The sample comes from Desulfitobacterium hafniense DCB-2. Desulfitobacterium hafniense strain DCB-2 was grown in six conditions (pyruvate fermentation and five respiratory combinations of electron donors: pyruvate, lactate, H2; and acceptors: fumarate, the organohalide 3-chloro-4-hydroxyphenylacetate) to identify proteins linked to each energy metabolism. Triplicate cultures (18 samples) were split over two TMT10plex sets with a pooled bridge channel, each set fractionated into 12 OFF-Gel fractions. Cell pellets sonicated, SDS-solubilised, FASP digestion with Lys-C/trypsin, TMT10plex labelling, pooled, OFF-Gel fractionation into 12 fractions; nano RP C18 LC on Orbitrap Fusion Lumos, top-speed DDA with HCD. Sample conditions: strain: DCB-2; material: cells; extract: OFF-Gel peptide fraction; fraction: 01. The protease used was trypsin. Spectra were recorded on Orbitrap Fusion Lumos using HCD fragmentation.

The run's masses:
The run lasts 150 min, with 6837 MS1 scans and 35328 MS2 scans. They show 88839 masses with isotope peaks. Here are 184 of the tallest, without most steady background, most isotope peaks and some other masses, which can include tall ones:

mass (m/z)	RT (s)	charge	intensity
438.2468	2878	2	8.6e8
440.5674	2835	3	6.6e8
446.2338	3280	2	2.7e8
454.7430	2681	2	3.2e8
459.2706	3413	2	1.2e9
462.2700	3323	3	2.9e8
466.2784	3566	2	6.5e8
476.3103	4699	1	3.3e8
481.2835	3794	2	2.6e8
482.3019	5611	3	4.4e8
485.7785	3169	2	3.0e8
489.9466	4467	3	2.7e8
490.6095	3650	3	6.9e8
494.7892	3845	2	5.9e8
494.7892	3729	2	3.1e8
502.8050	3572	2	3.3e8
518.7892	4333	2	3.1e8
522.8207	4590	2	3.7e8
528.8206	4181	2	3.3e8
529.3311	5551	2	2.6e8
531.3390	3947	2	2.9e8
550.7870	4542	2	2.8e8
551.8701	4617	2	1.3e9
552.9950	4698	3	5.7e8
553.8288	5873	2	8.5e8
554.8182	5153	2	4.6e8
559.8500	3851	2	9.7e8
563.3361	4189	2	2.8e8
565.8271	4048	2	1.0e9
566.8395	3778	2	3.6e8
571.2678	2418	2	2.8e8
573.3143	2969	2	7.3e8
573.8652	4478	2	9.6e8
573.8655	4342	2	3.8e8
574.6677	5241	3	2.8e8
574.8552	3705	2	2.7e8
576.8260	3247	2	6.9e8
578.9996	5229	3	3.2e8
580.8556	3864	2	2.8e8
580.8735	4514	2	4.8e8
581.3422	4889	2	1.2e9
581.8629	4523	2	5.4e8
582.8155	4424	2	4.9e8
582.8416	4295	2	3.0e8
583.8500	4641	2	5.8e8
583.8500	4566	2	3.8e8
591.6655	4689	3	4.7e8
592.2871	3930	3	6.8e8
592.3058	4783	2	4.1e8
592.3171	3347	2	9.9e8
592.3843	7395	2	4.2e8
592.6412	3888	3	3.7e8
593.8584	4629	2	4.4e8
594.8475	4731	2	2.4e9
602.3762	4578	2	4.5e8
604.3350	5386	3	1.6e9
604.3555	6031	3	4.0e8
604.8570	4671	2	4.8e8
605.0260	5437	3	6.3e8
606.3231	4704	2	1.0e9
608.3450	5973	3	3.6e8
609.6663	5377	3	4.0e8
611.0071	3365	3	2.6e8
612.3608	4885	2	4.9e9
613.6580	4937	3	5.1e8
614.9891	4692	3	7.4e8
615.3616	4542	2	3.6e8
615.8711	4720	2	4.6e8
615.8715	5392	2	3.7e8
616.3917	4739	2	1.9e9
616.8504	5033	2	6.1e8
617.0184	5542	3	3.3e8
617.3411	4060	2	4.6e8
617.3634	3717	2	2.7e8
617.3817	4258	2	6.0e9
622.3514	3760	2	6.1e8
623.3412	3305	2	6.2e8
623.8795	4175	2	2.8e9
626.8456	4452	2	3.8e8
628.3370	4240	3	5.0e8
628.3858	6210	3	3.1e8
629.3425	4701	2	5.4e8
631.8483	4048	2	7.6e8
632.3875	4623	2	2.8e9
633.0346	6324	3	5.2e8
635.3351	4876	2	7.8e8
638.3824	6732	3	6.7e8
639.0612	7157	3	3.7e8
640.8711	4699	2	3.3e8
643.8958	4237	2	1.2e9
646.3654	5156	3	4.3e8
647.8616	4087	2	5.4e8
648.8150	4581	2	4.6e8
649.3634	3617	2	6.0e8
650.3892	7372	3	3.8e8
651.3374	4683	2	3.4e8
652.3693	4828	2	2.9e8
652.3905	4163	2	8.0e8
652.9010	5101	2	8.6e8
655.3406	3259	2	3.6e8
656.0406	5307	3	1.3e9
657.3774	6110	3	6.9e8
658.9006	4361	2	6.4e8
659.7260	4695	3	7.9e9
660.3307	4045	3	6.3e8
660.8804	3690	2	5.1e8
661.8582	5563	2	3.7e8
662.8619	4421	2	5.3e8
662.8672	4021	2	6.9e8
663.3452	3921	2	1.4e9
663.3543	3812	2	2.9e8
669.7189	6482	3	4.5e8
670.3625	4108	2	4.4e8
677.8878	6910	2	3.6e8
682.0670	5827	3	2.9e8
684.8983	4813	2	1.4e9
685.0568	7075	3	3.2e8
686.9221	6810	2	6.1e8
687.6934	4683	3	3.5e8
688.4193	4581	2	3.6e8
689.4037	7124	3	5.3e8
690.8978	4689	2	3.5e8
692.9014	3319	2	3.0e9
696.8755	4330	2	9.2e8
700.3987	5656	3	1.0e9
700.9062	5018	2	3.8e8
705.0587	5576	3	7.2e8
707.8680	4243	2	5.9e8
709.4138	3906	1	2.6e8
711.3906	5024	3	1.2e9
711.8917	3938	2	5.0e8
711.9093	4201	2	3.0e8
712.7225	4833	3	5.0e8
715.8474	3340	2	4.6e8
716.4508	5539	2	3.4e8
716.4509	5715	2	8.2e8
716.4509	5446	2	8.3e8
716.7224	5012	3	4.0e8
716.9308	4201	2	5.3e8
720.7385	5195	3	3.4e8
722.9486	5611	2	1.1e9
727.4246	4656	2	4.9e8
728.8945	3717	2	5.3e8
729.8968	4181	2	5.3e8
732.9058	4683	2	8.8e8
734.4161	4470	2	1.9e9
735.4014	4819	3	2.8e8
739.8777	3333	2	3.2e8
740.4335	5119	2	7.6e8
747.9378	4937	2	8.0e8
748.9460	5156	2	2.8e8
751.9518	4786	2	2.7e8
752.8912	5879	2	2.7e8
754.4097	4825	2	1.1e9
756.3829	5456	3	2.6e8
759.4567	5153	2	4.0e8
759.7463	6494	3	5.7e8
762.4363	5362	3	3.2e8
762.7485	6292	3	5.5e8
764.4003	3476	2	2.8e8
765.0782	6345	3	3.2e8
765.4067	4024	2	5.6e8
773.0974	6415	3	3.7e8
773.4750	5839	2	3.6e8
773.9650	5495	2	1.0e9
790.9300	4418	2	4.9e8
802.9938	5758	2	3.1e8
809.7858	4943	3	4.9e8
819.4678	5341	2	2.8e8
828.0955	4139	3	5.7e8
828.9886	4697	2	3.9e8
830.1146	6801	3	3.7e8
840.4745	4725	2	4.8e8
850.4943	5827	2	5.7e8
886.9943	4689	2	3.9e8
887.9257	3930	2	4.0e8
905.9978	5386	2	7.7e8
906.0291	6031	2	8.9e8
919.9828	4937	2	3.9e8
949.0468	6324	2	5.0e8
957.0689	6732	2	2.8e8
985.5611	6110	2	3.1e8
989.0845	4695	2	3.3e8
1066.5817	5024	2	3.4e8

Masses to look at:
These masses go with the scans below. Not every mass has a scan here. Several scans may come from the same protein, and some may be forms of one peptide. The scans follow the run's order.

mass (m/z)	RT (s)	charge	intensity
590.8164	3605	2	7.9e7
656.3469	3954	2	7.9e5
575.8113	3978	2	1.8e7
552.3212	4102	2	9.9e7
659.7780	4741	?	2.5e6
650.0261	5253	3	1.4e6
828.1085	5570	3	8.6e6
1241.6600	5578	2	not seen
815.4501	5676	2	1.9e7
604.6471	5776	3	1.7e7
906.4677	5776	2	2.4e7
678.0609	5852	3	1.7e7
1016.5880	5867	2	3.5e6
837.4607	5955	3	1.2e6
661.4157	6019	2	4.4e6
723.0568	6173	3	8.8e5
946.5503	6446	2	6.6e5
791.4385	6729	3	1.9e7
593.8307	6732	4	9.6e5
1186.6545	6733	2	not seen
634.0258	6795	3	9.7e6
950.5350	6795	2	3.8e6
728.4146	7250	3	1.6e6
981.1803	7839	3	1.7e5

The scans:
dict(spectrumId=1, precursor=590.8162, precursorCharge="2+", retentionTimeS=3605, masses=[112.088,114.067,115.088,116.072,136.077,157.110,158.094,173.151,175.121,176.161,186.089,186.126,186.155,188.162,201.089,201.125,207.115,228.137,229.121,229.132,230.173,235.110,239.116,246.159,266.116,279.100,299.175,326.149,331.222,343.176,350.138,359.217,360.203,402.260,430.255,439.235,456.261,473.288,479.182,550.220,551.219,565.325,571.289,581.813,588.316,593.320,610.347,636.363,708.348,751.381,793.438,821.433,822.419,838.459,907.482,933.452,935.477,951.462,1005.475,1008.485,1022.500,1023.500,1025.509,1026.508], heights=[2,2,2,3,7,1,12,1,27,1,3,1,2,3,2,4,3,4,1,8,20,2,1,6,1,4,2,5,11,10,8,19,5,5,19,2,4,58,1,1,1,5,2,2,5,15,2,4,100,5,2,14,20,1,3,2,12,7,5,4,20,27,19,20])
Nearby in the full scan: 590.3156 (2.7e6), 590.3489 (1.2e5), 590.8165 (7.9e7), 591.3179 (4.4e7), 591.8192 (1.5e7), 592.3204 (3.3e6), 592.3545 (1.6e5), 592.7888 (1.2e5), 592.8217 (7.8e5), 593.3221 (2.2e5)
Identified fragments:
112.088 Imm-R-NH3
136.077 Imm-Y
157.110 y(1)-H2O
158.094 y(1)-NH3
175.121 y(1)
186.089 int. NA
201.125 int. DI-CO
207.115 int. AY-CO
228.137 int. IN
229.121 int. DI
229.132 y(2)-NH3
230.173 intact tag
235.110 int. AY
246.159 y(2)
279.100 int. YD
299.175 int. INA
331.222 a(1)
343.176 y(3)-NH3
350.138 int. AYD
359.217 b(1)
360.203 y(3)
402.260 a(2)
430.255 b(2)
456.261 y(4)-NH3
473.288 y(4)
565.325 a(3)
571.289 y(5)-NH3
581.813 p-H2O^2
588.316 y(5)
593.320 b(3)
708.348 b(4)
751.381 y(6)
793.438 a(5)
821.433 b(5)
822.419 y(7)
907.482 a(6)
935.477 b(6)
Rank 1: (tmt)-EAYDINAR
Probability correct: 0.99
Source protein: Phosphoenolpyruvate carboxykinase (ATP) (pckA, B8FZX0)

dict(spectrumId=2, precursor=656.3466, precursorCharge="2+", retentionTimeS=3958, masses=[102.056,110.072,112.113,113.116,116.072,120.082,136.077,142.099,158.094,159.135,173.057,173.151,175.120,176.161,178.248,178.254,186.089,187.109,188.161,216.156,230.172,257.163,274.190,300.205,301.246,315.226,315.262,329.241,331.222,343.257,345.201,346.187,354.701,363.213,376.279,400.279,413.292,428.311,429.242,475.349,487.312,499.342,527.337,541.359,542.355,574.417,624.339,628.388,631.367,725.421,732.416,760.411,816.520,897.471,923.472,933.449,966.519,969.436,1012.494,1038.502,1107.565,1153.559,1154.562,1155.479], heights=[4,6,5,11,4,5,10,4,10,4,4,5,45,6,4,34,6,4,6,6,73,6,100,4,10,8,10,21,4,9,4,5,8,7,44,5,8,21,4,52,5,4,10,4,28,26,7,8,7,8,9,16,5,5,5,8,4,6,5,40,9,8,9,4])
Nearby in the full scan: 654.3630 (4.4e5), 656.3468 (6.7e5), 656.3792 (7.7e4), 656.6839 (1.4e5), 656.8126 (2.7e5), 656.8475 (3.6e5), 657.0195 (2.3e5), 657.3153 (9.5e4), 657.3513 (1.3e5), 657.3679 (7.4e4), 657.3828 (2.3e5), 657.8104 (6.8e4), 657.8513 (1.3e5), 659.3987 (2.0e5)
Identified fragments:
102.056 Imm-E
136.077 Imm-Y
158.094 y(1)-NH3
175.120 y(1)
230.172 intact tag
257.163 y(2)-NH3
274.190 y(2)
315.262 a(1)
343.257 b(1)
400.279 b(2)
487.312 b(3)
631.367 b(5)
732.416 a(6)
760.411 b(6)
923.472 b(7)
969.436 y(9)
1038.502 b(8)
Rank 1: (tmt)-LGSSGEYDVR
Probability correct: 0.99
Source protein: DUF1905 domain-containing protein (Dhaf_2322, B8FTB9)

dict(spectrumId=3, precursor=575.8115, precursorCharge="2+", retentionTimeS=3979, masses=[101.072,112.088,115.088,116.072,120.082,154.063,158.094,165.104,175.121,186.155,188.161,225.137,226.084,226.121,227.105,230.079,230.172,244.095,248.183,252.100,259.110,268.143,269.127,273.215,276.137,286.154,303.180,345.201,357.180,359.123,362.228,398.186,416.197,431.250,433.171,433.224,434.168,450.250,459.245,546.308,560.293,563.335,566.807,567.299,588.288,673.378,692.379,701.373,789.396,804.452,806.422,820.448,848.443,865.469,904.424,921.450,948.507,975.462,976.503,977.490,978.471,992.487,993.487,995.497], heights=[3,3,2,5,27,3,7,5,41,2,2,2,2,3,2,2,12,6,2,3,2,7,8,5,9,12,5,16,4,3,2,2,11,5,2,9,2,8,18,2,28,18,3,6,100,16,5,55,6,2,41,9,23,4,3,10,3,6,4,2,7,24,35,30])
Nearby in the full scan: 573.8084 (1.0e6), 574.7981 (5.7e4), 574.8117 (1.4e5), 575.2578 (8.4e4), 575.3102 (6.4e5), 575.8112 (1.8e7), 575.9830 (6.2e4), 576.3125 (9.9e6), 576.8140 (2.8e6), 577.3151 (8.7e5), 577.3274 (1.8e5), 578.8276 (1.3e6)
Identified fragments:
101.072 Imm-Q
112.088 Imm-R-NH3
120.082 Imm-F
158.094 y(1)-NH3
175.121 y(1)
226.084 int. NE-H2O
230.172 intact tag
244.095 int. NE
276.137 int. FQ
286.154 y(2)-NH3
303.180 y(2)
345.201 b(1)
357.180 int. NEI
431.250 a(2)
433.224 y(3)-NH3
450.250 y(3)
459.245 b(2)
546.308 y(4)-NH3
560.293 a(3)
563.335 y(4)
566.807 p-H2O^2
567.299 p-NH3^2
588.288 b(3)
673.378 a(4)
692.379 y(5)
701.373 b(4)
789.396 y(6)-NH3
806.422 y(6)
820.448 a(5)
848.443 b(5)
948.507 a(6)
976.503 b(6)
Rank 1: (tmt)-DNEIFQR
Probability correct: 0.99
Source protein: FAD:protein FMN transferase (Dhaf_1504, B8FP31)

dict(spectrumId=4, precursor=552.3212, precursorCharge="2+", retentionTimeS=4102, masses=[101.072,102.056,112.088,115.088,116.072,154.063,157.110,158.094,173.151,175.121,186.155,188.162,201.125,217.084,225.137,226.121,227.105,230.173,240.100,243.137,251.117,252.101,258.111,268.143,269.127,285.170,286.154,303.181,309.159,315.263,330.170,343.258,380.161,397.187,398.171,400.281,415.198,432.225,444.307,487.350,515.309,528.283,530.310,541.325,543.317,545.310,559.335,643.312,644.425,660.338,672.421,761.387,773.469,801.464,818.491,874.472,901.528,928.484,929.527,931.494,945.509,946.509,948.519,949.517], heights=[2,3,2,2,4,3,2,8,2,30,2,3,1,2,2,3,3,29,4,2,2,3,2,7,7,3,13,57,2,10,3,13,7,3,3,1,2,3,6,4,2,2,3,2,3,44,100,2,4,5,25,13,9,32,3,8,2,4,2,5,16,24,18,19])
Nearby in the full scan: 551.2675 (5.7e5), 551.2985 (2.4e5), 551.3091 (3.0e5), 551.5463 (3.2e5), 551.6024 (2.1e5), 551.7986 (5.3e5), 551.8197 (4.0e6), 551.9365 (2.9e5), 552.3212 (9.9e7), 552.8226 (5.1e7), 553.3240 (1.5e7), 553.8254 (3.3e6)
Identified fragments:
101.072 Imm-Q
102.056 Imm-E
112.088 Imm-R-NH3
157.110 y(1)-H2O
158.094 y(1)-NH3
175.121 y(1)
217.084 int. TD
230.173 intact tag
240.100 int. EQ-H2O
243.137 int. IE
258.111 int. EQ
285.170 y(2)-H2O
286.154 y(2)-NH3
303.181 y(2)
315.263 a(1)
330.170 int. TDI
343.258 b(1)
415.198 y(3)-NH3
432.225 y(3)
444.307 b(2)
528.283 y(4)-NH3
541.325 b(3)-H2O
543.317 p-H2O^2
545.310 y(4)
559.335 b(3)
643.312 y(5)-NH3
644.425 a(4)
660.338 y(5)
672.421 b(4)
761.387 y(6)
773.469 a(5)
801.464 b(5)
901.528 a(6)
929.527 b(6)
Rank 1: (tmt)-LTDIEQR
Probability correct: 0.99
Source protein: FAD:protein FMN transferase (Dhaf_1504, B8FP31)

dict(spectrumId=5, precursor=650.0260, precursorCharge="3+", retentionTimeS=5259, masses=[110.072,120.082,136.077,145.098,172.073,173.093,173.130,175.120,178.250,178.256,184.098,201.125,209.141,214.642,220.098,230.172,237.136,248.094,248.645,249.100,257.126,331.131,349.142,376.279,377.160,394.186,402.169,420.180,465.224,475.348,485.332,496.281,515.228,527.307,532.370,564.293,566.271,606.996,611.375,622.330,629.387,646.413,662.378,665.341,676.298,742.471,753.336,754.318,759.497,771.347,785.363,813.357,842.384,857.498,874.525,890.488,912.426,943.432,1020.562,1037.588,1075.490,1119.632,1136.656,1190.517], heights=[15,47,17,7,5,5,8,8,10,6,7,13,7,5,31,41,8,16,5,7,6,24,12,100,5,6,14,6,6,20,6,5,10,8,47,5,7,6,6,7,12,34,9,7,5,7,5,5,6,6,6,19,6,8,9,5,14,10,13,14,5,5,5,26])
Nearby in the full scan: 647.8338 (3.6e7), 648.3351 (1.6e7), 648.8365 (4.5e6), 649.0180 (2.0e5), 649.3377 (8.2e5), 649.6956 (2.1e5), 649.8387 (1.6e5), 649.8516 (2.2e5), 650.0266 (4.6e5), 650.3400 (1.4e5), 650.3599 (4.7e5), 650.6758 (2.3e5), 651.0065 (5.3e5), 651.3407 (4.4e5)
Identified fragments: none
Rank 1: no confident match

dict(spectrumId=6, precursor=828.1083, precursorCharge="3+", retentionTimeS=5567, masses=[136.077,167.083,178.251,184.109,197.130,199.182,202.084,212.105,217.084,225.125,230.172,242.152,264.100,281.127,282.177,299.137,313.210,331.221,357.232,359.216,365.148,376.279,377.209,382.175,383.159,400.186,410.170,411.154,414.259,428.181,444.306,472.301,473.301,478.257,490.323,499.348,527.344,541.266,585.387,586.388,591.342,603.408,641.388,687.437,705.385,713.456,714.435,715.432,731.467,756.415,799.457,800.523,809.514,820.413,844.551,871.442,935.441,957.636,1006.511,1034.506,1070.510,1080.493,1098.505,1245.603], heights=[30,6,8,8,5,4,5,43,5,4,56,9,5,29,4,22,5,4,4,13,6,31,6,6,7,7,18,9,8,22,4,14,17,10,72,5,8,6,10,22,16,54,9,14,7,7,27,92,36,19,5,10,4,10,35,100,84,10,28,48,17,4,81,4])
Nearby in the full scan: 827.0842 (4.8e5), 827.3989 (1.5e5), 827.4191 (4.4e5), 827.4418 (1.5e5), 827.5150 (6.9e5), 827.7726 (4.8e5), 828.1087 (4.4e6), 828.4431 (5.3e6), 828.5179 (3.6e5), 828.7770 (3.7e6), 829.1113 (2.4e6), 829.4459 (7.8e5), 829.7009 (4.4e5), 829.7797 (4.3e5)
Identified fragments:
136.077 Imm-Y
184.109 int. PN-CO
202.084 int. NS
212.105 int. PN
217.084 int. SE
230.172 intact tag
242.152 int. IQ
281.127 int. PNS-H2O
299.137 int. PNS
376.279 y(1)
377.209 b(1)
414.259 b(2)-CH4SO
428.181 int. PNSE
478.257 b(2)
490.323 y(2)
527.344 b(3)-CH4SO
541.266 int. PNSEI
591.342 b(3)
603.408 y(3)
641.388 b(4)-CH4SO
705.385 b(4)
713.456 y(4)-H2O
714.435 y(4)-NH3
731.467 y(4)
756.415 b(5)-CH4SO
820.413 b(5)
844.551 y(5)
871.442 b(6)-CH4SO
935.441 b(6)
957.636 y(6)
1034.506 b(7)-CH4SO
1070.510 a(7)
1080.493 b(7)-H2O
1098.505 b(7)
1245.603 b(9)-CH4SO
Rank 1: (tmt)-M(ox)TINDDYPNSEIIQLNK(tmt)
Probability correct: 0.99
Source protein: FAD:protein FMN transferase (Dhaf_1504, B8FP31)

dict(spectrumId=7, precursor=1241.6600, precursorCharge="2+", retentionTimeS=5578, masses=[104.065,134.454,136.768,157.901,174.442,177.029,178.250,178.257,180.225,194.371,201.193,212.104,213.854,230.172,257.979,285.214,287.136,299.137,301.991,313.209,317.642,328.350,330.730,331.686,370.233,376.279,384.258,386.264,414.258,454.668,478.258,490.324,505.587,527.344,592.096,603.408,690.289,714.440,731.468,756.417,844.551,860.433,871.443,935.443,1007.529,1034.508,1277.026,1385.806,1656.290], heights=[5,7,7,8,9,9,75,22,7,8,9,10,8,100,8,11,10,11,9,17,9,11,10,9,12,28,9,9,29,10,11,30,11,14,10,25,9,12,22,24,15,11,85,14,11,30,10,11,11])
Same neutral mass as scan 6, in a different charge state and at about the same time. Recurring here: scan 6's b(2), b(6), y(1), y(2), y(3), y(4) and y(5).
Identified fragments:
230.172 intact tag
376.279 y(1)
414.258 b(2)-CH4SO
478.258 b(2)
490.324 y(2)
527.344 b(3)-CH4SO
603.408 y(3)
714.440 y(4)-NH3
731.468 y(4)
756.417 b(5)-CH4SO
844.551 y(5)
871.443 b(6)-CH4SO
935.443 b(6)
1034.508 b(7)-CH4SO
Rank 1: (tmt)-M(ox)TINDDYPNSEIIQLNK(tmt)
Probability correct: 0.90
Source protein: FAD:protein FMN transferase (Dhaf_1504, B8FP31)

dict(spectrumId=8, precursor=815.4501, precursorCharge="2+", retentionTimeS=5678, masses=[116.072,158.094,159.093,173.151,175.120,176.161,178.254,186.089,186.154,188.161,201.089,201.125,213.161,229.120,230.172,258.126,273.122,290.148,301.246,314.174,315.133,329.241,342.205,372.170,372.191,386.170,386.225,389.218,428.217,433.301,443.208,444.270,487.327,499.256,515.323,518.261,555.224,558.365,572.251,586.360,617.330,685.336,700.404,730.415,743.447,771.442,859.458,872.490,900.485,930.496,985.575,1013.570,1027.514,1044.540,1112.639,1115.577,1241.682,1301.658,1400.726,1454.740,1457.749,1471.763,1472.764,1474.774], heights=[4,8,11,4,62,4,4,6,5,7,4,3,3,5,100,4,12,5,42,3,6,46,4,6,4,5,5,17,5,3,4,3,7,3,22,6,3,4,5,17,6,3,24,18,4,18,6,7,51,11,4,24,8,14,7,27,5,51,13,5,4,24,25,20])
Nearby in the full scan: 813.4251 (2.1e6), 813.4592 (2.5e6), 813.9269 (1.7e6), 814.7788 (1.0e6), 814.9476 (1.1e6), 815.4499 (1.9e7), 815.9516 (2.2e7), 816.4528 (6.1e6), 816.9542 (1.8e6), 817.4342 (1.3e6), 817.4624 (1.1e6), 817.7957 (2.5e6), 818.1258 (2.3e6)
Identified fragments:
158.094 y(1)-NH3
159.093 Imm-W
175.120 y(1)
186.089 int. AN
201.089 int. AE
201.125 int. VE-CO
213.161 int. LV
229.120 int. VE
230.172 intact tag
258.126 int. WA
273.122 y(2)-NH3
290.148 y(2)
301.246 a(1)
314.174 int. AEL
315.133 int. NAE
329.241 b(1)
342.205 int. ELV
372.170 int. WAN
372.191 y(3)-NH3
386.170 int. ANAE
389.218 y(3)
428.217 int. NAEL
443.208 int. WANA
487.327 a(2)
515.323 b(2)
518.261 y(4)
558.365 a(3)
586.360 b(3)
617.330 y(5)
700.404 b(4)
730.415 y(6)
743.447 a(5)
771.442 b(5)
859.458 y(7)
872.490 a(6)
900.485 b(6)
930.496 y(8)
985.575 a(7)
1013.570 b(7)
1027.514 y(9)-NH3
1044.540 y(9)
1112.639 b(8)
1115.577 y(10)
1241.682 b(9)
1301.658 y(11)
Rank 1: (tmt)-VWANAELVEVDR
Probability correct: 0.99
Source protein: Thioesterase superfamily protein (Dhaf_3066, B8G028)

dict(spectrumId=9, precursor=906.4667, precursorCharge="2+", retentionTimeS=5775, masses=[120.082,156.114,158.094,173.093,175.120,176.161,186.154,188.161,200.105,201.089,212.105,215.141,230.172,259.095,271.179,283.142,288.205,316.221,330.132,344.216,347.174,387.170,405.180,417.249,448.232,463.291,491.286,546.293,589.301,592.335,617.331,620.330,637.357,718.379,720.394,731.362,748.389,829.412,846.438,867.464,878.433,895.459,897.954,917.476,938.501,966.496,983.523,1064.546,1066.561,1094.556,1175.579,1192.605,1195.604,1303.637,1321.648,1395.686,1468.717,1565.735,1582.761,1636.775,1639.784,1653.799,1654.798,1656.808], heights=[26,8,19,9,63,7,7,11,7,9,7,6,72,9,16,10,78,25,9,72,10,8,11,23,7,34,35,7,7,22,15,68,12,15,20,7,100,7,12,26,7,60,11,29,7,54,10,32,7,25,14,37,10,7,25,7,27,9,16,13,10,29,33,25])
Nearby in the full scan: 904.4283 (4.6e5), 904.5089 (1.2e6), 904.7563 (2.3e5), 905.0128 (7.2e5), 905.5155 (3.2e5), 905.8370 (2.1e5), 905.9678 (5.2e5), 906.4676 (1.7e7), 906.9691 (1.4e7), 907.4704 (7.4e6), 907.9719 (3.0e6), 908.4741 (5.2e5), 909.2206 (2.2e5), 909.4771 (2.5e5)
Identified fragments:
120.082 Imm-F
158.094 y(1)-NH3
173.093 int. TA
175.120 y(1)
200.105 int. AQ
201.089 int. AE
230.172 intact tag
259.095 int. EE
271.179 y(2)-NH3
288.205 y(2)
316.221 a(1)
330.132 int. AEE
344.216 b(1)
347.174 int. QFA
387.170 int. FEQ-H2O
405.180 int. FEQ
417.249 y(3)
463.291 a(2)
491.286 b(2)
546.293 y(4)
592.335 a(3)
617.331 y(5)
620.330 b(3)
718.379 y(6)
720.394 a(4)
731.362 b(4)-NH3
748.389 b(4)
829.412 y(7)-NH3
846.438 y(7)
867.464 a(5)
878.433 b(5)-NH3
895.459 b(5)
897.954 p-NH3^2
917.476 y(8)
938.501 a(6)
966.496 b(6)
1064.546 y(9)
1066.561 a(7)
1094.556 b(7)
1175.579 y(10)-NH3
1192.605 y(10)
1195.604 b(8)
1303.637 y(11)-H2O
1321.648 y(11)
1395.686 b(10)
1468.717 y(12)
Rank 1: (tmt)-NFEQFAQTAEEIR
Probability correct: 0.99
Source protein: Phosphoenolpyruvate carboxykinase (ATP) (pckA, B8FZX0)

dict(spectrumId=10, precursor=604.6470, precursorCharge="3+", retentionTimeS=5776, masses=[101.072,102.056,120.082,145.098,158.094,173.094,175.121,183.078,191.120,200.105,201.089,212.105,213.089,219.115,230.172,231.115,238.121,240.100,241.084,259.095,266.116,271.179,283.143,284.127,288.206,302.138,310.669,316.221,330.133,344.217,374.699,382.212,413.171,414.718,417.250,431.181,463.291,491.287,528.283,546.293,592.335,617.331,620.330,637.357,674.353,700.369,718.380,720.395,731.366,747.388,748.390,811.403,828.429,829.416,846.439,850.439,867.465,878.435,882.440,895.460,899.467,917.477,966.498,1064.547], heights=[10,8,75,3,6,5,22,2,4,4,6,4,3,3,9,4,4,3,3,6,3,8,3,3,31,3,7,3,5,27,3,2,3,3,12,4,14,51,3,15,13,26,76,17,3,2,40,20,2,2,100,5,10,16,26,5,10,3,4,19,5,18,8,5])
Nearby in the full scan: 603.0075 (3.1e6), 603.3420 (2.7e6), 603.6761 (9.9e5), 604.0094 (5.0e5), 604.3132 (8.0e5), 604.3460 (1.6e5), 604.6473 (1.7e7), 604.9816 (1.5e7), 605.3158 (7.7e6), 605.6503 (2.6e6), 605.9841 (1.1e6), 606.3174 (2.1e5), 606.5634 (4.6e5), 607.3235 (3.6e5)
Same neutral mass as scan 9, at another charge and at about the same time. Recurring here: that scan's y(2), y(3), y(4), y(5), y(6), y(7), y(8) and y(9).
Identified fragments:
101.072 Imm-Q
102.056 Imm-E
120.082 Imm-F
145.098 int. TA-CO
158.094 y(1)-NH3
173.094 int. TA
175.121 y(1)
183.078 int. AE-H2O
191.120 int. FA-CO
200.105 int. AQ
201.089 int. AE
219.115 int. FA
230.172 intact tag
241.084 int. EE-H2O
259.095 int. EE
271.179 y(2)-NH3
284.127 int. TAE-H2O
288.206 y(2)
302.138 int. TAE
316.221 a(1)
330.133 int. AEE
344.217 b(1)
414.718 y(7)-H2O^2
417.250 y(3)
431.181 int. TAEE
463.291 a(2)
491.287 b(2)
528.283 y(4)-H2O
546.293 y(4)
592.335 a(3)
617.331 y(5)
620.330 b(3)
700.369 y(6)-H2O
718.380 y(6)
720.395 a(4)
731.366 b(4)-NH3
748.390 b(4)
828.429 y(7)-H2O
829.416 y(7)-NH3
846.439 y(7)
867.465 a(5)
878.435 b(5)-NH3
895.460 b(5)
899.467 y(8)-H2O
917.477 y(8)
966.498 b(6)
1064.547 y(9)
Rank 1: (tmt)-NFEQFAQTAEEIR
Probability correct: 0.99
Source protein: Phosphoenolpyruvate carboxykinase (ATP) (pckA, B8FZX0)

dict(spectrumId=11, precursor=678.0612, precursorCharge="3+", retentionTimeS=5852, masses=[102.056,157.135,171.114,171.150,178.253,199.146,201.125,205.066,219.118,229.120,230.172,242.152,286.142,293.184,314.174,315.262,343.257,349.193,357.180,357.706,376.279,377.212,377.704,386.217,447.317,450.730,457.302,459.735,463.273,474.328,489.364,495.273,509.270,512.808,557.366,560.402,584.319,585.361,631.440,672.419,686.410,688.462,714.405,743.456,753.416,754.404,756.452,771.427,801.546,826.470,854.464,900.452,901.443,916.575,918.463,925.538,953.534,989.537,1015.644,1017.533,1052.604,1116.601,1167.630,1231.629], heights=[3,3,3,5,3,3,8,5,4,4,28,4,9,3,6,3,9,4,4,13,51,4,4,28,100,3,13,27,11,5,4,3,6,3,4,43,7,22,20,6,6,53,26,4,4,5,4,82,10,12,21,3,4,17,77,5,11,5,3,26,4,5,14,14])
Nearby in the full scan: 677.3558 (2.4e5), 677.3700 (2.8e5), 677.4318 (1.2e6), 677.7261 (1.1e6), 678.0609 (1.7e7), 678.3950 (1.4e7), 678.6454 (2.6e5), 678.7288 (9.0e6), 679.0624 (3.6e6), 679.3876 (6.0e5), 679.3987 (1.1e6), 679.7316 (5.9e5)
Identified fragments:
102.056 Imm-E
171.114 int. LG
171.150 int. VV-CO
199.146 int. VV
201.125 int. DL-CO
205.066 int. GM(ox)
229.120 int. DL
230.172 intact tag
242.152 int. LGA
286.142 int. DLG
314.174 int. VVD
315.262 a(1)
343.257 b(1)
357.180 int. DLGA
376.279 y(1)
447.317 y(2)
457.302 b(2)
557.366 a(3)
560.402 y(3)
585.361 b(3)
631.440 y(4)
686.410 a(4)
688.462 y(5)
714.405 b(4)
753.416 b(5)-H2O
754.404 b(5)-NH3
771.427 b(5)
801.546 y(6)
854.464 b(6)-CH4SO
900.452 b(6)-H2O
901.443 b(6)-NH3
916.575 y(7)
918.463 b(6)
953.534 b(7)-CH4SO
989.537 a(7)
1015.644 y(8)
1017.533 b(7)
1052.604 b(8)-CH4SO
1116.601 b(8)
1167.630 b(9)-CH4SO
1231.629 b(9)
Rank 1: (tmt)-LNQEGM(ox)VVDLGAIAK(tmt)
Probability correct: 0.99
Source protein: FAD:protein FMN transferase (Dhaf_1504, B8FP31)

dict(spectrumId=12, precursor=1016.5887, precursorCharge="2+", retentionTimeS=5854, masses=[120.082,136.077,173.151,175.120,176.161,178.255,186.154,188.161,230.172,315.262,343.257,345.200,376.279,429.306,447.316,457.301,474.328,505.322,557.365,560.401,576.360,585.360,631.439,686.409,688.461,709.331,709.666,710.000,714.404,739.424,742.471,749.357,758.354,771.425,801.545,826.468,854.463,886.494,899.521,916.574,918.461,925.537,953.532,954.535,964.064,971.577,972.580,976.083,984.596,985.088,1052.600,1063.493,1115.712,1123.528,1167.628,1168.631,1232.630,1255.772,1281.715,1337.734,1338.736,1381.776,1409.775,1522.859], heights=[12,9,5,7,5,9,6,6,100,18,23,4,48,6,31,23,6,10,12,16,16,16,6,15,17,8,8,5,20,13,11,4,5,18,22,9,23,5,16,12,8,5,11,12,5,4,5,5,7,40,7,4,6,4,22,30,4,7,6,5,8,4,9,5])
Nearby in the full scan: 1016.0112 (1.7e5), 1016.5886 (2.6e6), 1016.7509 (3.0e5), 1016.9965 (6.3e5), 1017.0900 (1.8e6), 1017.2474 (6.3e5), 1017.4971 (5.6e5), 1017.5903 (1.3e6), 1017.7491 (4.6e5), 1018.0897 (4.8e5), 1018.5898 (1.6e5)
The same neutral mass as scan 11, at another charge and at about the same time. The peaks in common include scan 11's b(6), y(1), y(2), y(3), y(4), y(5), y(6) and y(7).
Identified fragments:
230.172 intact tag
315.262 a(1)
343.257 b(1)
376.279 y(1)
429.306 a(2)
447.316 y(2)
457.301 b(2)
557.365 a(3)
560.401 y(3)
585.360 b(3)
631.439 y(4)
686.409 a(4)
688.461 y(5)
714.404 b(4)
771.425 b(5)
801.545 y(6)
854.463 b(6)-CH4SO
916.574 y(7)
918.461 b(6)
953.532 b(7)-CH4SO
954.535 b(7)-CH4SO M+1
1052.600 b(8)-CH4SO
1167.628 b(9)-CH4SO
1168.631 b(9)-CH4SO M+1
1337.734 b(11)-CH4SO
1338.736 b(11)-CH4SO M+1
Rank 1: (tmt)-LNQEGM(ox)VVDLGAIAK(tmt)
Probability correct: 0.99
Source protein: FAD:protein FMN transferase (Dhaf_1504, B8FP31)

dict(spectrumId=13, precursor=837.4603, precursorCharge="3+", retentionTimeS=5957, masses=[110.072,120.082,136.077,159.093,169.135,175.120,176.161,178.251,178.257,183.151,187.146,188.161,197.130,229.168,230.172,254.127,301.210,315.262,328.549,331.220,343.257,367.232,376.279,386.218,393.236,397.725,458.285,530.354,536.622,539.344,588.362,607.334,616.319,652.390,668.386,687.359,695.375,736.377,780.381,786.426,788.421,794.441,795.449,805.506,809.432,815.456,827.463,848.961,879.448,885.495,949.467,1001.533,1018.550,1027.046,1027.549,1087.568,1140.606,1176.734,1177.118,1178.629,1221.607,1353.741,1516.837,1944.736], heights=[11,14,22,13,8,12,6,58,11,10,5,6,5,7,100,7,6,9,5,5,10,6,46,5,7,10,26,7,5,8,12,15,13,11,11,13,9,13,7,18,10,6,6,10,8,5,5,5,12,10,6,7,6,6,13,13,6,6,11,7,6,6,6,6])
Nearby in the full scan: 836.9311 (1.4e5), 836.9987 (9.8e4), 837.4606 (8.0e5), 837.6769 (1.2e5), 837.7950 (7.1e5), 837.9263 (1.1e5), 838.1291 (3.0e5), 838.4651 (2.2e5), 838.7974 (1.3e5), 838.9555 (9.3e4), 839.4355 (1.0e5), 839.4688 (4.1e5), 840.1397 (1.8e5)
Identified fragments:
120.082 Imm-F
136.077 Imm-Y
159.093 Imm-W
230.172 intact tag
315.262 a(1)
343.257 b(1)
376.279 y(1)
458.285 b(2)
652.390 y(3)
788.421 b(5)
815.456 y(4)
1001.533 b(7)
1027.046 y(15)^2
1027.549 y(15)^2 M+1
1140.606 b(8)-NH3
1353.741 y(9)
Rank 1: (tmt)-IDWGSVNRPIAQEYFEK(tmt)
Probability correct: 0.99
Source protein: Phosphoenolpyruvate carboxykinase (ATP) (pckA, B8FZX0)

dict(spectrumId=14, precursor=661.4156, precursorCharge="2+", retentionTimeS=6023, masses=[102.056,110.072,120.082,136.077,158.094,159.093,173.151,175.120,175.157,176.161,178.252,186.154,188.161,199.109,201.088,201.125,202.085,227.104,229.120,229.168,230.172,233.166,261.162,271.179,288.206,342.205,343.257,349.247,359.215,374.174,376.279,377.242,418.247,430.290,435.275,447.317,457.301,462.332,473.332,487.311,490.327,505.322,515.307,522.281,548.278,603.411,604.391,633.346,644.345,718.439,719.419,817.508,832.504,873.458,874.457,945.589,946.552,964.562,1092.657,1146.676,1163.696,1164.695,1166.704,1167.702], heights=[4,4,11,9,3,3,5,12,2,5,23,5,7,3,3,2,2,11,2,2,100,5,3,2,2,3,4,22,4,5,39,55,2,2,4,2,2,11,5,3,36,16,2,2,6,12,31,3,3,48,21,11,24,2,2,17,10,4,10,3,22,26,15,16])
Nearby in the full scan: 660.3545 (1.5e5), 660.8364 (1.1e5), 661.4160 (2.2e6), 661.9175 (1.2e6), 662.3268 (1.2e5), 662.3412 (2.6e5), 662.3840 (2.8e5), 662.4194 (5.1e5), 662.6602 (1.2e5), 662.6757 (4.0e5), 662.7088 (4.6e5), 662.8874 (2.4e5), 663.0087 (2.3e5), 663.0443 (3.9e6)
Identified fragments:
102.056 Imm-E
120.082 Imm-F
201.125 int. ID-CO
229.120 int. ID
230.172 intact tag
342.205 int. IID
349.247 a(1)
376.279 y(1)
377.242 b(1)
462.332 a(2)
487.311 y(2)-H2O
490.327 b(2)
505.322 y(2)
603.411 b(3)
604.391 y(3)
718.439 b(4)
719.419 y(4)
817.508 b(5)
832.504 y(5)
945.589 y(6)
946.552 b(6)
Rank 1: (tmt)-FIIDVEK(tmt)
Probability correct: 0.99
Source protein: Thioesterase superfamily protein (Dhaf_3066, B8G028)

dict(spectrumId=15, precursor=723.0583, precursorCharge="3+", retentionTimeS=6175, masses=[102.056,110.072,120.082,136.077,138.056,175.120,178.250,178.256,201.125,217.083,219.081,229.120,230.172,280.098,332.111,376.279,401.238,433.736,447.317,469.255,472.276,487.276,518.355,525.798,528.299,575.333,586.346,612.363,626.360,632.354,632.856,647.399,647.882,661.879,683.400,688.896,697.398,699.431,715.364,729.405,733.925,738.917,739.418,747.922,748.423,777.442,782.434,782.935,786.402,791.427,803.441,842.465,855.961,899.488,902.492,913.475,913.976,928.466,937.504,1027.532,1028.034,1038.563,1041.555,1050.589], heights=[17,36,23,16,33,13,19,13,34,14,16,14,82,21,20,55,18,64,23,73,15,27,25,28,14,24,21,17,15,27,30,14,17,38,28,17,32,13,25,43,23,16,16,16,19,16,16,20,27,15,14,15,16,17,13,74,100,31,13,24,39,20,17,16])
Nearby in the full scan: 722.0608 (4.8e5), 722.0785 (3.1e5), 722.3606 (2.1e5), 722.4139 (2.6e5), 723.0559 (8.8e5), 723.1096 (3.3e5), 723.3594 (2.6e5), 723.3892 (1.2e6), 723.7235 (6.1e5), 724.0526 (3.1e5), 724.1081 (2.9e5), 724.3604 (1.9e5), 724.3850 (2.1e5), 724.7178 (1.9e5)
Identified fragments:
102.056 Imm-E
110.072 Imm-H
230.172 intact tag
280.098 y(2)
433.736 b(6)^2
469.255 b(7)^2
487.276 b(3)
525.798 b(8)^2
575.333 b(9)^2
632.354 b(10)^2
632.856 b(10)^2 M+1
688.896 b(11)^2
729.405 b(5)
937.504 b(7)
1050.589 b(8)
Rank 1: (tmt)-EAGIEHAIVNLGGNIVAM(ox)N
Probability correct: 0.99
Source protein: FAD:protein FMN transferase (Dhaf_1504, B8FP31)

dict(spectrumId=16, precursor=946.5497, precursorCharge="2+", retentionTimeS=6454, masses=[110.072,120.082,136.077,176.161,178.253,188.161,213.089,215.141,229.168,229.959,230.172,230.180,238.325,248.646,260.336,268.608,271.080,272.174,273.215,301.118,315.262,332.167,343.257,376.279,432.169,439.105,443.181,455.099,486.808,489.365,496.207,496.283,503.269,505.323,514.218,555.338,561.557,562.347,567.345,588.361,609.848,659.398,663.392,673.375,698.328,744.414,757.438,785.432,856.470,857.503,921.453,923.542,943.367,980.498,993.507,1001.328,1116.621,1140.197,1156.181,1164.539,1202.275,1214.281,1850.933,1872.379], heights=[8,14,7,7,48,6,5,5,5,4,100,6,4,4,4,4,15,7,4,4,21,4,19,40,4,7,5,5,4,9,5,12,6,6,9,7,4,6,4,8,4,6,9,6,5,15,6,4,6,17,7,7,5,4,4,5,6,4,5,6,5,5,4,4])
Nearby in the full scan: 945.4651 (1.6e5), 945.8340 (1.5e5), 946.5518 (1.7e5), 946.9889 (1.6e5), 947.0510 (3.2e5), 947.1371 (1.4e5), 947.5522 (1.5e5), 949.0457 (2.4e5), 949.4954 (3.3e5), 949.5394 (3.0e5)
Identified fragments:
120.082 Imm-F
230.172 intact tag
315.262 a(1)
343.257 b(1)
376.279 y(1)
443.181 int. PDTE
514.218 int. PDTEA
555.338 b(3)
562.347 y(3)
663.392 y(4)
757.438 a(5)
785.432 b(5)
856.470 b(6)
923.542 y(6)
1116.621 b(8)
Rank 1: (tmt)-IPDTEAIFITADK(tmt)
Probability correct: 0.99
Source protein: FAD:protein FMN transferase (Dhaf_1504, B8FP31)

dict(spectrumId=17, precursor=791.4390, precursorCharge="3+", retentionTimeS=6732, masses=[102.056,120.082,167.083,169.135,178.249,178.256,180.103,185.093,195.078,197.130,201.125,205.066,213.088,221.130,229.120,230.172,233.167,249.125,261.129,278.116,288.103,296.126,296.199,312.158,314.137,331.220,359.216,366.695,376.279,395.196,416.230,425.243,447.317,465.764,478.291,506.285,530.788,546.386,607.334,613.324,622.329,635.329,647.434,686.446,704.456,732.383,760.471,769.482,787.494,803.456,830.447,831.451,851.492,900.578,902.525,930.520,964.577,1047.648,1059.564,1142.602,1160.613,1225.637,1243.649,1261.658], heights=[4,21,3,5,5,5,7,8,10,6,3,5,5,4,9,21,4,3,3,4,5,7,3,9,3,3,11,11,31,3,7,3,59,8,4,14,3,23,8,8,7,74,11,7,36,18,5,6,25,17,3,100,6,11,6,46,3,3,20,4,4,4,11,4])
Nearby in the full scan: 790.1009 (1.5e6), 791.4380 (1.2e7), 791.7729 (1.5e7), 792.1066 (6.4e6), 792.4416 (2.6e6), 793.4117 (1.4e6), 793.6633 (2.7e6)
Identified fragments:
102.056 Imm-E
120.082 Imm-F
169.135 int. PV-CO
197.130 int. PV
201.125 int. TV
205.066 int. M(ox)G
221.130 int. TF-CO
229.120 int. VE
230.172 intact tag
249.125 int. TF
261.129 int. LM(ox)
296.199 int. PVV
331.220 a(1)
359.216 b(1)
376.279 y(1)
425.243 int. EPVV
447.317 y(2)
478.291 a(2)
506.285 b(2)
546.386 y(3)
607.334 a(3)
635.329 b(3)
647.434 y(4)
686.446 y(5)-H2O
704.456 y(5)
732.383 b(4)
787.494 y(6)-CH4SO
803.456 a(5)
831.451 b(5)
851.492 y(6)
900.578 y(7)-CH4SO
902.525 a(6)
930.520 b(6)
964.577 y(7)
1047.648 y(8)-CH4SO
1059.564 b(7)
1142.602 b(8)-H2O
1160.613 b(8)
1243.649 b(9)-H2O
1261.658 b(9)
Rank 1: (tmt)-EFEPVVETTFLM(ox)GTVAK(tmt)
Probability correct: 0.99
Source protein: FAD:protein FMN transferase (Dhaf_1504, B8FP31)

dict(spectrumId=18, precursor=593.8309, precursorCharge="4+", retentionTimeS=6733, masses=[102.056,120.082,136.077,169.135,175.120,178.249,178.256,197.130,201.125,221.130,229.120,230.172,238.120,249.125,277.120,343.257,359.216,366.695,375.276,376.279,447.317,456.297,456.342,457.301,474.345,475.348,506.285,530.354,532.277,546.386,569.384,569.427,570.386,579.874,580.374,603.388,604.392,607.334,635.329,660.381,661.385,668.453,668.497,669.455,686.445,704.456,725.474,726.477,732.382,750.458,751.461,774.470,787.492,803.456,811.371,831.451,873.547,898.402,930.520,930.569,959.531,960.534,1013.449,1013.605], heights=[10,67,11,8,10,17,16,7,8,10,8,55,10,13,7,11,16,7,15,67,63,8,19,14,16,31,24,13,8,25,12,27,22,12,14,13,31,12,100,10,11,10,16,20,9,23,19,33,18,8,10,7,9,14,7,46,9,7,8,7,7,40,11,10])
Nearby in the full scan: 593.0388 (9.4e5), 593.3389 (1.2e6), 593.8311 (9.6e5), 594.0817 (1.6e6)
The same neutral mass as scan 17, in a different charge state and at about the same time. Recurring here: that scan's b(3), b(4), b(5), b(6), y(1), y(2), y(3) and y(5).
Identified fragments:
102.056 Imm-E
120.082 Imm-F
230.172 intact tag
359.216 b(1)
376.279 y(1)
447.317 y(2)
506.285 b(2)
546.386 y(3)
607.334 a(3)
635.329 b(3)
686.445 y(5)-H2O
704.456 y(5)
732.382 b(4)
787.492 y(6)-CH4SO
803.456 a(5)
831.451 b(5)
930.520 b(6)
Rank 1: (tmt)-EFEPVVETTFLM(ox)GTVAK(tmt)
Probability correct: 0.99
Source protein: FAD:protein FMN transferase (Dhaf_1504, B8FP31)

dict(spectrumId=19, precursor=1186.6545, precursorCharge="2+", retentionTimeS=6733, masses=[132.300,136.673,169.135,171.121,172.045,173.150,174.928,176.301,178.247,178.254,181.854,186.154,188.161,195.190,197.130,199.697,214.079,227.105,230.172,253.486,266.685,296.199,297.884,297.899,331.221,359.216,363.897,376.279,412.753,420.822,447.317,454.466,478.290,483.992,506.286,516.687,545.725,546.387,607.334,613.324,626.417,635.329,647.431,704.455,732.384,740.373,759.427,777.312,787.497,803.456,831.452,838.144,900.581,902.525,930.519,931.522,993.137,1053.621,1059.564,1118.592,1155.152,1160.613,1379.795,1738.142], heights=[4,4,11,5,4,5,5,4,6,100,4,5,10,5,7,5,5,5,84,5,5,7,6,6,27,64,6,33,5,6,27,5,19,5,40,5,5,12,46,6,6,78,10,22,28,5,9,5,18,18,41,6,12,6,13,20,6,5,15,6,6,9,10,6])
The same neutral mass as scan 18, in a different charge state and at about the same time. Shared peaks include that scan's b(3), b(4), b(5), b(6), y(1), y(2), y(3) and y(5).
Identified fragments:
169.135 int. PV-CO
197.130 int. PV
227.105 int. EP
230.172 intact tag
296.199 int. PVV
331.221 a(1)
359.216 b(1)
376.279 y(1)
447.317 y(2)
478.290 a(2)
506.286 b(2)
546.387 y(3)
607.334 a(3)
635.329 b(3)
647.431 y(4)
704.455 y(5)
732.384 b(4)
787.497 y(6)-CH4SO
803.456 a(5)
831.452 b(5)
900.581 y(7)-CH4SO
902.525 a(6)
930.519 b(6)
1059.564 b(7)
1160.613 b(8)
Rank 1: (tmt)-EFEPVVETTFLM(ox)GTVAK(tmt)
Probability correct: 0.99
Source protein: FAD:protein FMN transferase (Dhaf_1504, B8FP31)

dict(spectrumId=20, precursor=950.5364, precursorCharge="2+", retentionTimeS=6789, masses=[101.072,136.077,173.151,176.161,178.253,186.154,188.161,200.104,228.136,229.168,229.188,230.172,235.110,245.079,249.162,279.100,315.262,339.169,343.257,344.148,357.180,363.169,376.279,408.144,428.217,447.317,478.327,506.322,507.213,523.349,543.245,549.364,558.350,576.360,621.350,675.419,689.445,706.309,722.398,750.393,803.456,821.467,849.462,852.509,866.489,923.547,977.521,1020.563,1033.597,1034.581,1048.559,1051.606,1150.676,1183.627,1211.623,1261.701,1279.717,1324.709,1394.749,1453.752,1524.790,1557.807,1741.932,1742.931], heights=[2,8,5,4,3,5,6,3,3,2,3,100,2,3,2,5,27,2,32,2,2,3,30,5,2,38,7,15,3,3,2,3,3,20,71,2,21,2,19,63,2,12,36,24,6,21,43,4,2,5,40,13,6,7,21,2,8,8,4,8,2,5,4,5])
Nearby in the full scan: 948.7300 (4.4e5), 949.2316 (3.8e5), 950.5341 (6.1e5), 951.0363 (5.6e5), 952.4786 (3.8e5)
Identified fragments:
101.072 Imm-Q
136.077 Imm-Y
200.104 int. QA
228.136 int. VQ
230.172 intact tag
235.110 int. AY
245.079 int. DE
279.100 int. YD
315.262 a(1)
339.169 int. EVQ-H2O
343.257 b(1)
344.148 int. DEV
357.180 int. EVQ
363.169 int. QAY
376.279 y(1)
408.144 int. YDE
428.217 int. EVQA
447.317 y(2)
478.327 a(2)
506.322 b(2)
507.213 int. YDEV
558.350 y(3)-H2O
576.360 y(3)
621.350 b(3)
689.445 y(4)
722.398 a(4)
750.393 b(4)
821.467 a(5)
849.462 b(5)
852.509 y(5)
923.547 y(6)
977.521 b(6)
1020.563 a(7)
1033.597 y(7)-H2O
1034.581 y(7)-NH3
1048.559 b(7)
1051.606 y(7)
1150.676 y(8)
1183.627 a(8)
1211.623 b(8)
1261.701 y(9)-H2O
1279.717 y(9)
1324.709 b(9)
1394.749 y(10)
1453.752 b(10)
1524.790 b(11)
1557.807 y(11)
Rank 1: (tmt)-LYDEVQAYLEAK(tmt)
Probability correct: 0.99
Source protein: Phosphoenolpyruvate carboxykinase (ATP) (pckA, B8FZX0)

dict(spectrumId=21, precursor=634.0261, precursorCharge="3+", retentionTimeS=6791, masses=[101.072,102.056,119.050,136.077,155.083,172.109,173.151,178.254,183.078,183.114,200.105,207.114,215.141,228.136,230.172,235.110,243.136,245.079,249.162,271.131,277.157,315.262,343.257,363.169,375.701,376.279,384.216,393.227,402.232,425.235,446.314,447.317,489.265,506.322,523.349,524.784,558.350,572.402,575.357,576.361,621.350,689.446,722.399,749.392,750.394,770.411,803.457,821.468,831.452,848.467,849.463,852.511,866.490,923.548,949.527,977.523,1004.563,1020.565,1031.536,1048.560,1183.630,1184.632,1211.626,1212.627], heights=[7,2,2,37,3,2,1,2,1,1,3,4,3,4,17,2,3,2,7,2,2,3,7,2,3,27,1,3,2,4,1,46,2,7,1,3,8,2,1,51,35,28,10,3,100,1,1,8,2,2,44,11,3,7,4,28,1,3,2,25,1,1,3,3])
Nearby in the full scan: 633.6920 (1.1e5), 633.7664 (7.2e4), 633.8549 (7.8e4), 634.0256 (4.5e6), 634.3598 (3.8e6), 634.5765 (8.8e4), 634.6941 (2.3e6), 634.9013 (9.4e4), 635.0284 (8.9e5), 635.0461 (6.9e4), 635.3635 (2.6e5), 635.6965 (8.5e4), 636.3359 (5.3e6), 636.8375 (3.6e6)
The same neutral mass as scan 20, in a different charge state and at about the same time. Shared peaks include scan 20's b(7), b(8), y(1), y(2), y(3), y(4), y(5) and y(6).
Identified fragments:
101.072 Imm-Q
102.056 Imm-E
136.077 Imm-Y
172.109 int. QA-CO
200.105 int. QA
207.114 int. AY-CO
215.141 int. LE-CO
228.136 int. VQ
230.172 intact tag
235.110 int. AY
243.136 int. LE
245.079 int. DE
249.162 int. YL-CO
277.157 int. YL
315.262 a(1)
343.257 b(1)
363.169 int. QAY
376.279 y(1)
447.317 y(2)
506.322 b(2)
558.350 y(3)-H2O
576.361 y(3)
621.350 b(3)
689.446 y(4)
722.399 a(4)
750.394 b(4)
770.411 y(11)-H2O^2
821.468 a(5)
831.452 b(5)-H2O
849.463 b(5)
852.511 y(5)
923.548 y(6)
949.527 a(6)
977.523 b(6)
1020.565 a(7)
1031.536 b(7)-NH3
1048.560 b(7)
1183.630 a(8)
1184.632 a(8) M+1
1211.626 b(8)
1212.627 b(8) M+1
Rank 1: (tmt)-LYDEVQAYLEAK(tmt)
Probability correct: 0.99
Source protein: Phosphoenolpyruvate carboxykinase (ATP) (pckA, B8FZX0)

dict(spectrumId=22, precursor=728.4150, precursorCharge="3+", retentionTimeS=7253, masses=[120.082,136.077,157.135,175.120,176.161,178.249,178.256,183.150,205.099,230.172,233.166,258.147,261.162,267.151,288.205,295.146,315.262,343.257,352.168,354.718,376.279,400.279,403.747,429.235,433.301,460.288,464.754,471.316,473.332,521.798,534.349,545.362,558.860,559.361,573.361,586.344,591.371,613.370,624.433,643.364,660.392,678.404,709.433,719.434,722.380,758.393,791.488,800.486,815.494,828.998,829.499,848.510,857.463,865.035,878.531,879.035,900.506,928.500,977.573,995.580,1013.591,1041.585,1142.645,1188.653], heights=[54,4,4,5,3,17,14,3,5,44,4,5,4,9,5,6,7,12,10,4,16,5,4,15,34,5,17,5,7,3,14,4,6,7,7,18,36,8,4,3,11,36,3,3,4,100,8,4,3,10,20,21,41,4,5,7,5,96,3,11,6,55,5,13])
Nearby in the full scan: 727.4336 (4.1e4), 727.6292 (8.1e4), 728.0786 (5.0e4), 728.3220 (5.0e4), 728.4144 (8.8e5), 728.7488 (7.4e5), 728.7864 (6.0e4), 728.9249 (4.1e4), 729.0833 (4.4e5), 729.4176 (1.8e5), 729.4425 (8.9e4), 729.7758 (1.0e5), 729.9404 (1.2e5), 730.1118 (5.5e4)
Identified fragments:
120.082 Imm-F
205.099 int. FG
230.172 intact tag
233.166 int. LF-CO
258.147 int. GLS
261.162 int. LF
267.151 int. FF-CO
295.146 int. FF
315.262 a(1)
343.257 b(1)
352.168 int. FFG
376.279 y(1)
400.279 b(2)
433.301 y(2)
471.316 b(3)
534.349 y(3)
573.361 y(4)-H2O
586.344 b(4)
591.371 y(4)
643.364 b(5)
660.392 y(5)-H2O
678.404 y(5)
758.393 b(6)
791.488 y(6)
848.510 y(7)
857.463 b(7)
900.506 a(8)
928.500 b(8)
977.573 y(8)-H2O
995.580 y(8)
1013.591 a(9)
1041.585 b(9)
1142.645 y(9)
1188.653 b(10)
Rank 1: (tmt)-IGADGDVALFFGLSGTGK(tmt)
Probability correct: 0.99
Source protein: Phosphoenolpyruvate carboxykinase (ATP) (pckA, B8FZX0)

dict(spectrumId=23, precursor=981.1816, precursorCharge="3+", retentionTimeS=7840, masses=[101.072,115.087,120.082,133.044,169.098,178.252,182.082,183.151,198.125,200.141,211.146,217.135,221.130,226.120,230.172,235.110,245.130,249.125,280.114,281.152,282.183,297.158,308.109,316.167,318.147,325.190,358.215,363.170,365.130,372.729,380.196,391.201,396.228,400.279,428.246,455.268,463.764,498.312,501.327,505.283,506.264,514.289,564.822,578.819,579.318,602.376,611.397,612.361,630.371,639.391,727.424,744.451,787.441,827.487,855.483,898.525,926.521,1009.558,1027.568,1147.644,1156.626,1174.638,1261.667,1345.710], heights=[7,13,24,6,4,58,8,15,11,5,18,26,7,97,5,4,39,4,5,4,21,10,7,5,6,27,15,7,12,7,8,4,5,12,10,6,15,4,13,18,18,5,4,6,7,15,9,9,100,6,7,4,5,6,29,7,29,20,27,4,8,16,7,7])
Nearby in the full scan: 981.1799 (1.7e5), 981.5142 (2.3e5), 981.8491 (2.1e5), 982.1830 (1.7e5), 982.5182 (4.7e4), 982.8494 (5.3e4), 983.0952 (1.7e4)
Identified fragments:
101.072 Imm-Q
120.082 Imm-F
133.044 Imm-C(cam)
182.082 y(1)
226.120 int. GAP
230.172 intact tag
281.152 y(2)
282.183 int. PLA
297.158 int. PQA
316.167 int. APF
325.190 int. PQV
358.215 int. PFL
365.130 int. C(cam)FG
391.201 y(3)-H2O
396.228 int. APQV
400.279 b(2)
455.268 int. PFLP
501.327 b(3)
506.264 y(4)
602.376 a(4)
612.361 b(4)-H2O
630.371 b(4)
639.391 int. PFLPLA
727.424 b(5)
787.441 y(7)
827.487 a(6)
855.483 b(6)
898.525 a(7)
926.521 b(7)
1009.558 b(8)-H2O
1027.568 b(8)
1156.626 b(9)-H2O
1174.638 b(9)
1261.667 b(10)
Rank 1: (tmt)-GITEPQATFSTC(cam)FGAPFLPLAPQVY
Probability correct: 0.99
Source protein: Phosphoenolpyruvate carboxykinase (ATP) (pckA, B8FZX0)

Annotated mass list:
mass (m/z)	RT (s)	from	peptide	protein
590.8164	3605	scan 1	(tmt)-EAYDINAR	pckA
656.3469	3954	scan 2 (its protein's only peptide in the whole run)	(tmt)-LGSSGEYDVR	DUF1905 domain-containing protein (B8FTB9) (rests on one peptide)
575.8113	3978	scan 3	(tmt)-DNEIFQR	FAD:protein FMN transferase (B8FP31)
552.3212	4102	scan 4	(tmt)-LTDIEQR	FAD:protein FMN transferase (B8FP31)
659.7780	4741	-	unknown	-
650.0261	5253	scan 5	unknown	-
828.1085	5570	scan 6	(tmt)-M(ox)TINDDYPNSEIIQLNK(tmt)	FAD:protein FMN transferase (B8FP31)
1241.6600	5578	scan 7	(tmt)-M(ox)TINDDYPNSEIIQLNK(tmt)	FAD:protein FMN transferase (B8FP31)
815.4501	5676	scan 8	(tmt)-VWANAELVEVDR	Thioesterase superfamily protein (B8G028)
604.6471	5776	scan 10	(tmt)-NFEQFAQTAEEIR	pckA
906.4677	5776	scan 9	(tmt)-NFEQFAQTAEEIR	pckA
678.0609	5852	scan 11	(tmt)-LNQEGM(ox)VVDLGAIAK(tmt)	FAD:protein FMN transferase (B8FP31)
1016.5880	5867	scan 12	(tmt)-LNQEGM(ox)VVDLGAIAK(tmt)	FAD:protein FMN transferase (B8FP31)
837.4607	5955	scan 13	(tmt)-IDWGSVNRPIAQEYFEK(tmt)	pckA
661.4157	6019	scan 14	(tmt)-FIIDVEK(tmt)	Thioesterase superfamily protein (B8G028)
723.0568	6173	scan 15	(tmt)-EAGIEHAIVNLGGNIVAM(ox)N	FAD:protein FMN transferase (B8FP31)
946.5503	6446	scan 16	(tmt)-IPDTEAIFITADK(tmt)	FAD:protein FMN transferase (B8FP31)
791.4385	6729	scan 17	(tmt)-EFEPVVETTFLM(ox)GTVAK(tmt)	FAD:protein FMN transferase (B8FP31)
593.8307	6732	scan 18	(tmt)-EFEPVVETTFLM(ox)GTVAK(tmt)	FAD:protein FMN transferase (B8FP31)
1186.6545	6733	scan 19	(tmt)-EFEPVVETTFLM(ox)GTVAK(tmt)	FAD:protein FMN transferase (B8FP31)
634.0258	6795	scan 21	(tmt)-LYDEVQAYLEAK(tmt)	pckA
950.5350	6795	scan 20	(tmt)-LYDEVQAYLEAK(tmt)	pckA
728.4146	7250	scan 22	(tmt)-IGADGDVALFFGLSGTGK(tmt)	pckA
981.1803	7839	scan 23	(tmt)-GITEPQATFSTC(cam)FGAPFLPLAPQVY	pckA

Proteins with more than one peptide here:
- Scans 1, 9, 10, 13, 20, 21, 22 and 23: 6 peptides of Phosphoenolpyruvate carboxykinase (ATP) (pckA, B8FZX0). These scans cover residues 59-87, 208-225, 368-392, 479-486 and 495-507 of its 513 residues.
- Scans 3, 4, 6, 7, 11, 12, 15, 16, 17, 18 and 19: 7 peptides of FAD:protein FMN transferase (Dhaf_1504, B8FP31). These scans cover residues 38-54, 63-69, 74-97, 177-191, 204-222 and 323-335 of its 366 residues.
- Scans 8 and 14: 2 peptides of Thioesterase superfamily protein (Dhaf_3066, B8G028). These scans cover residues 77-88 and 112-118 of its 131 residues.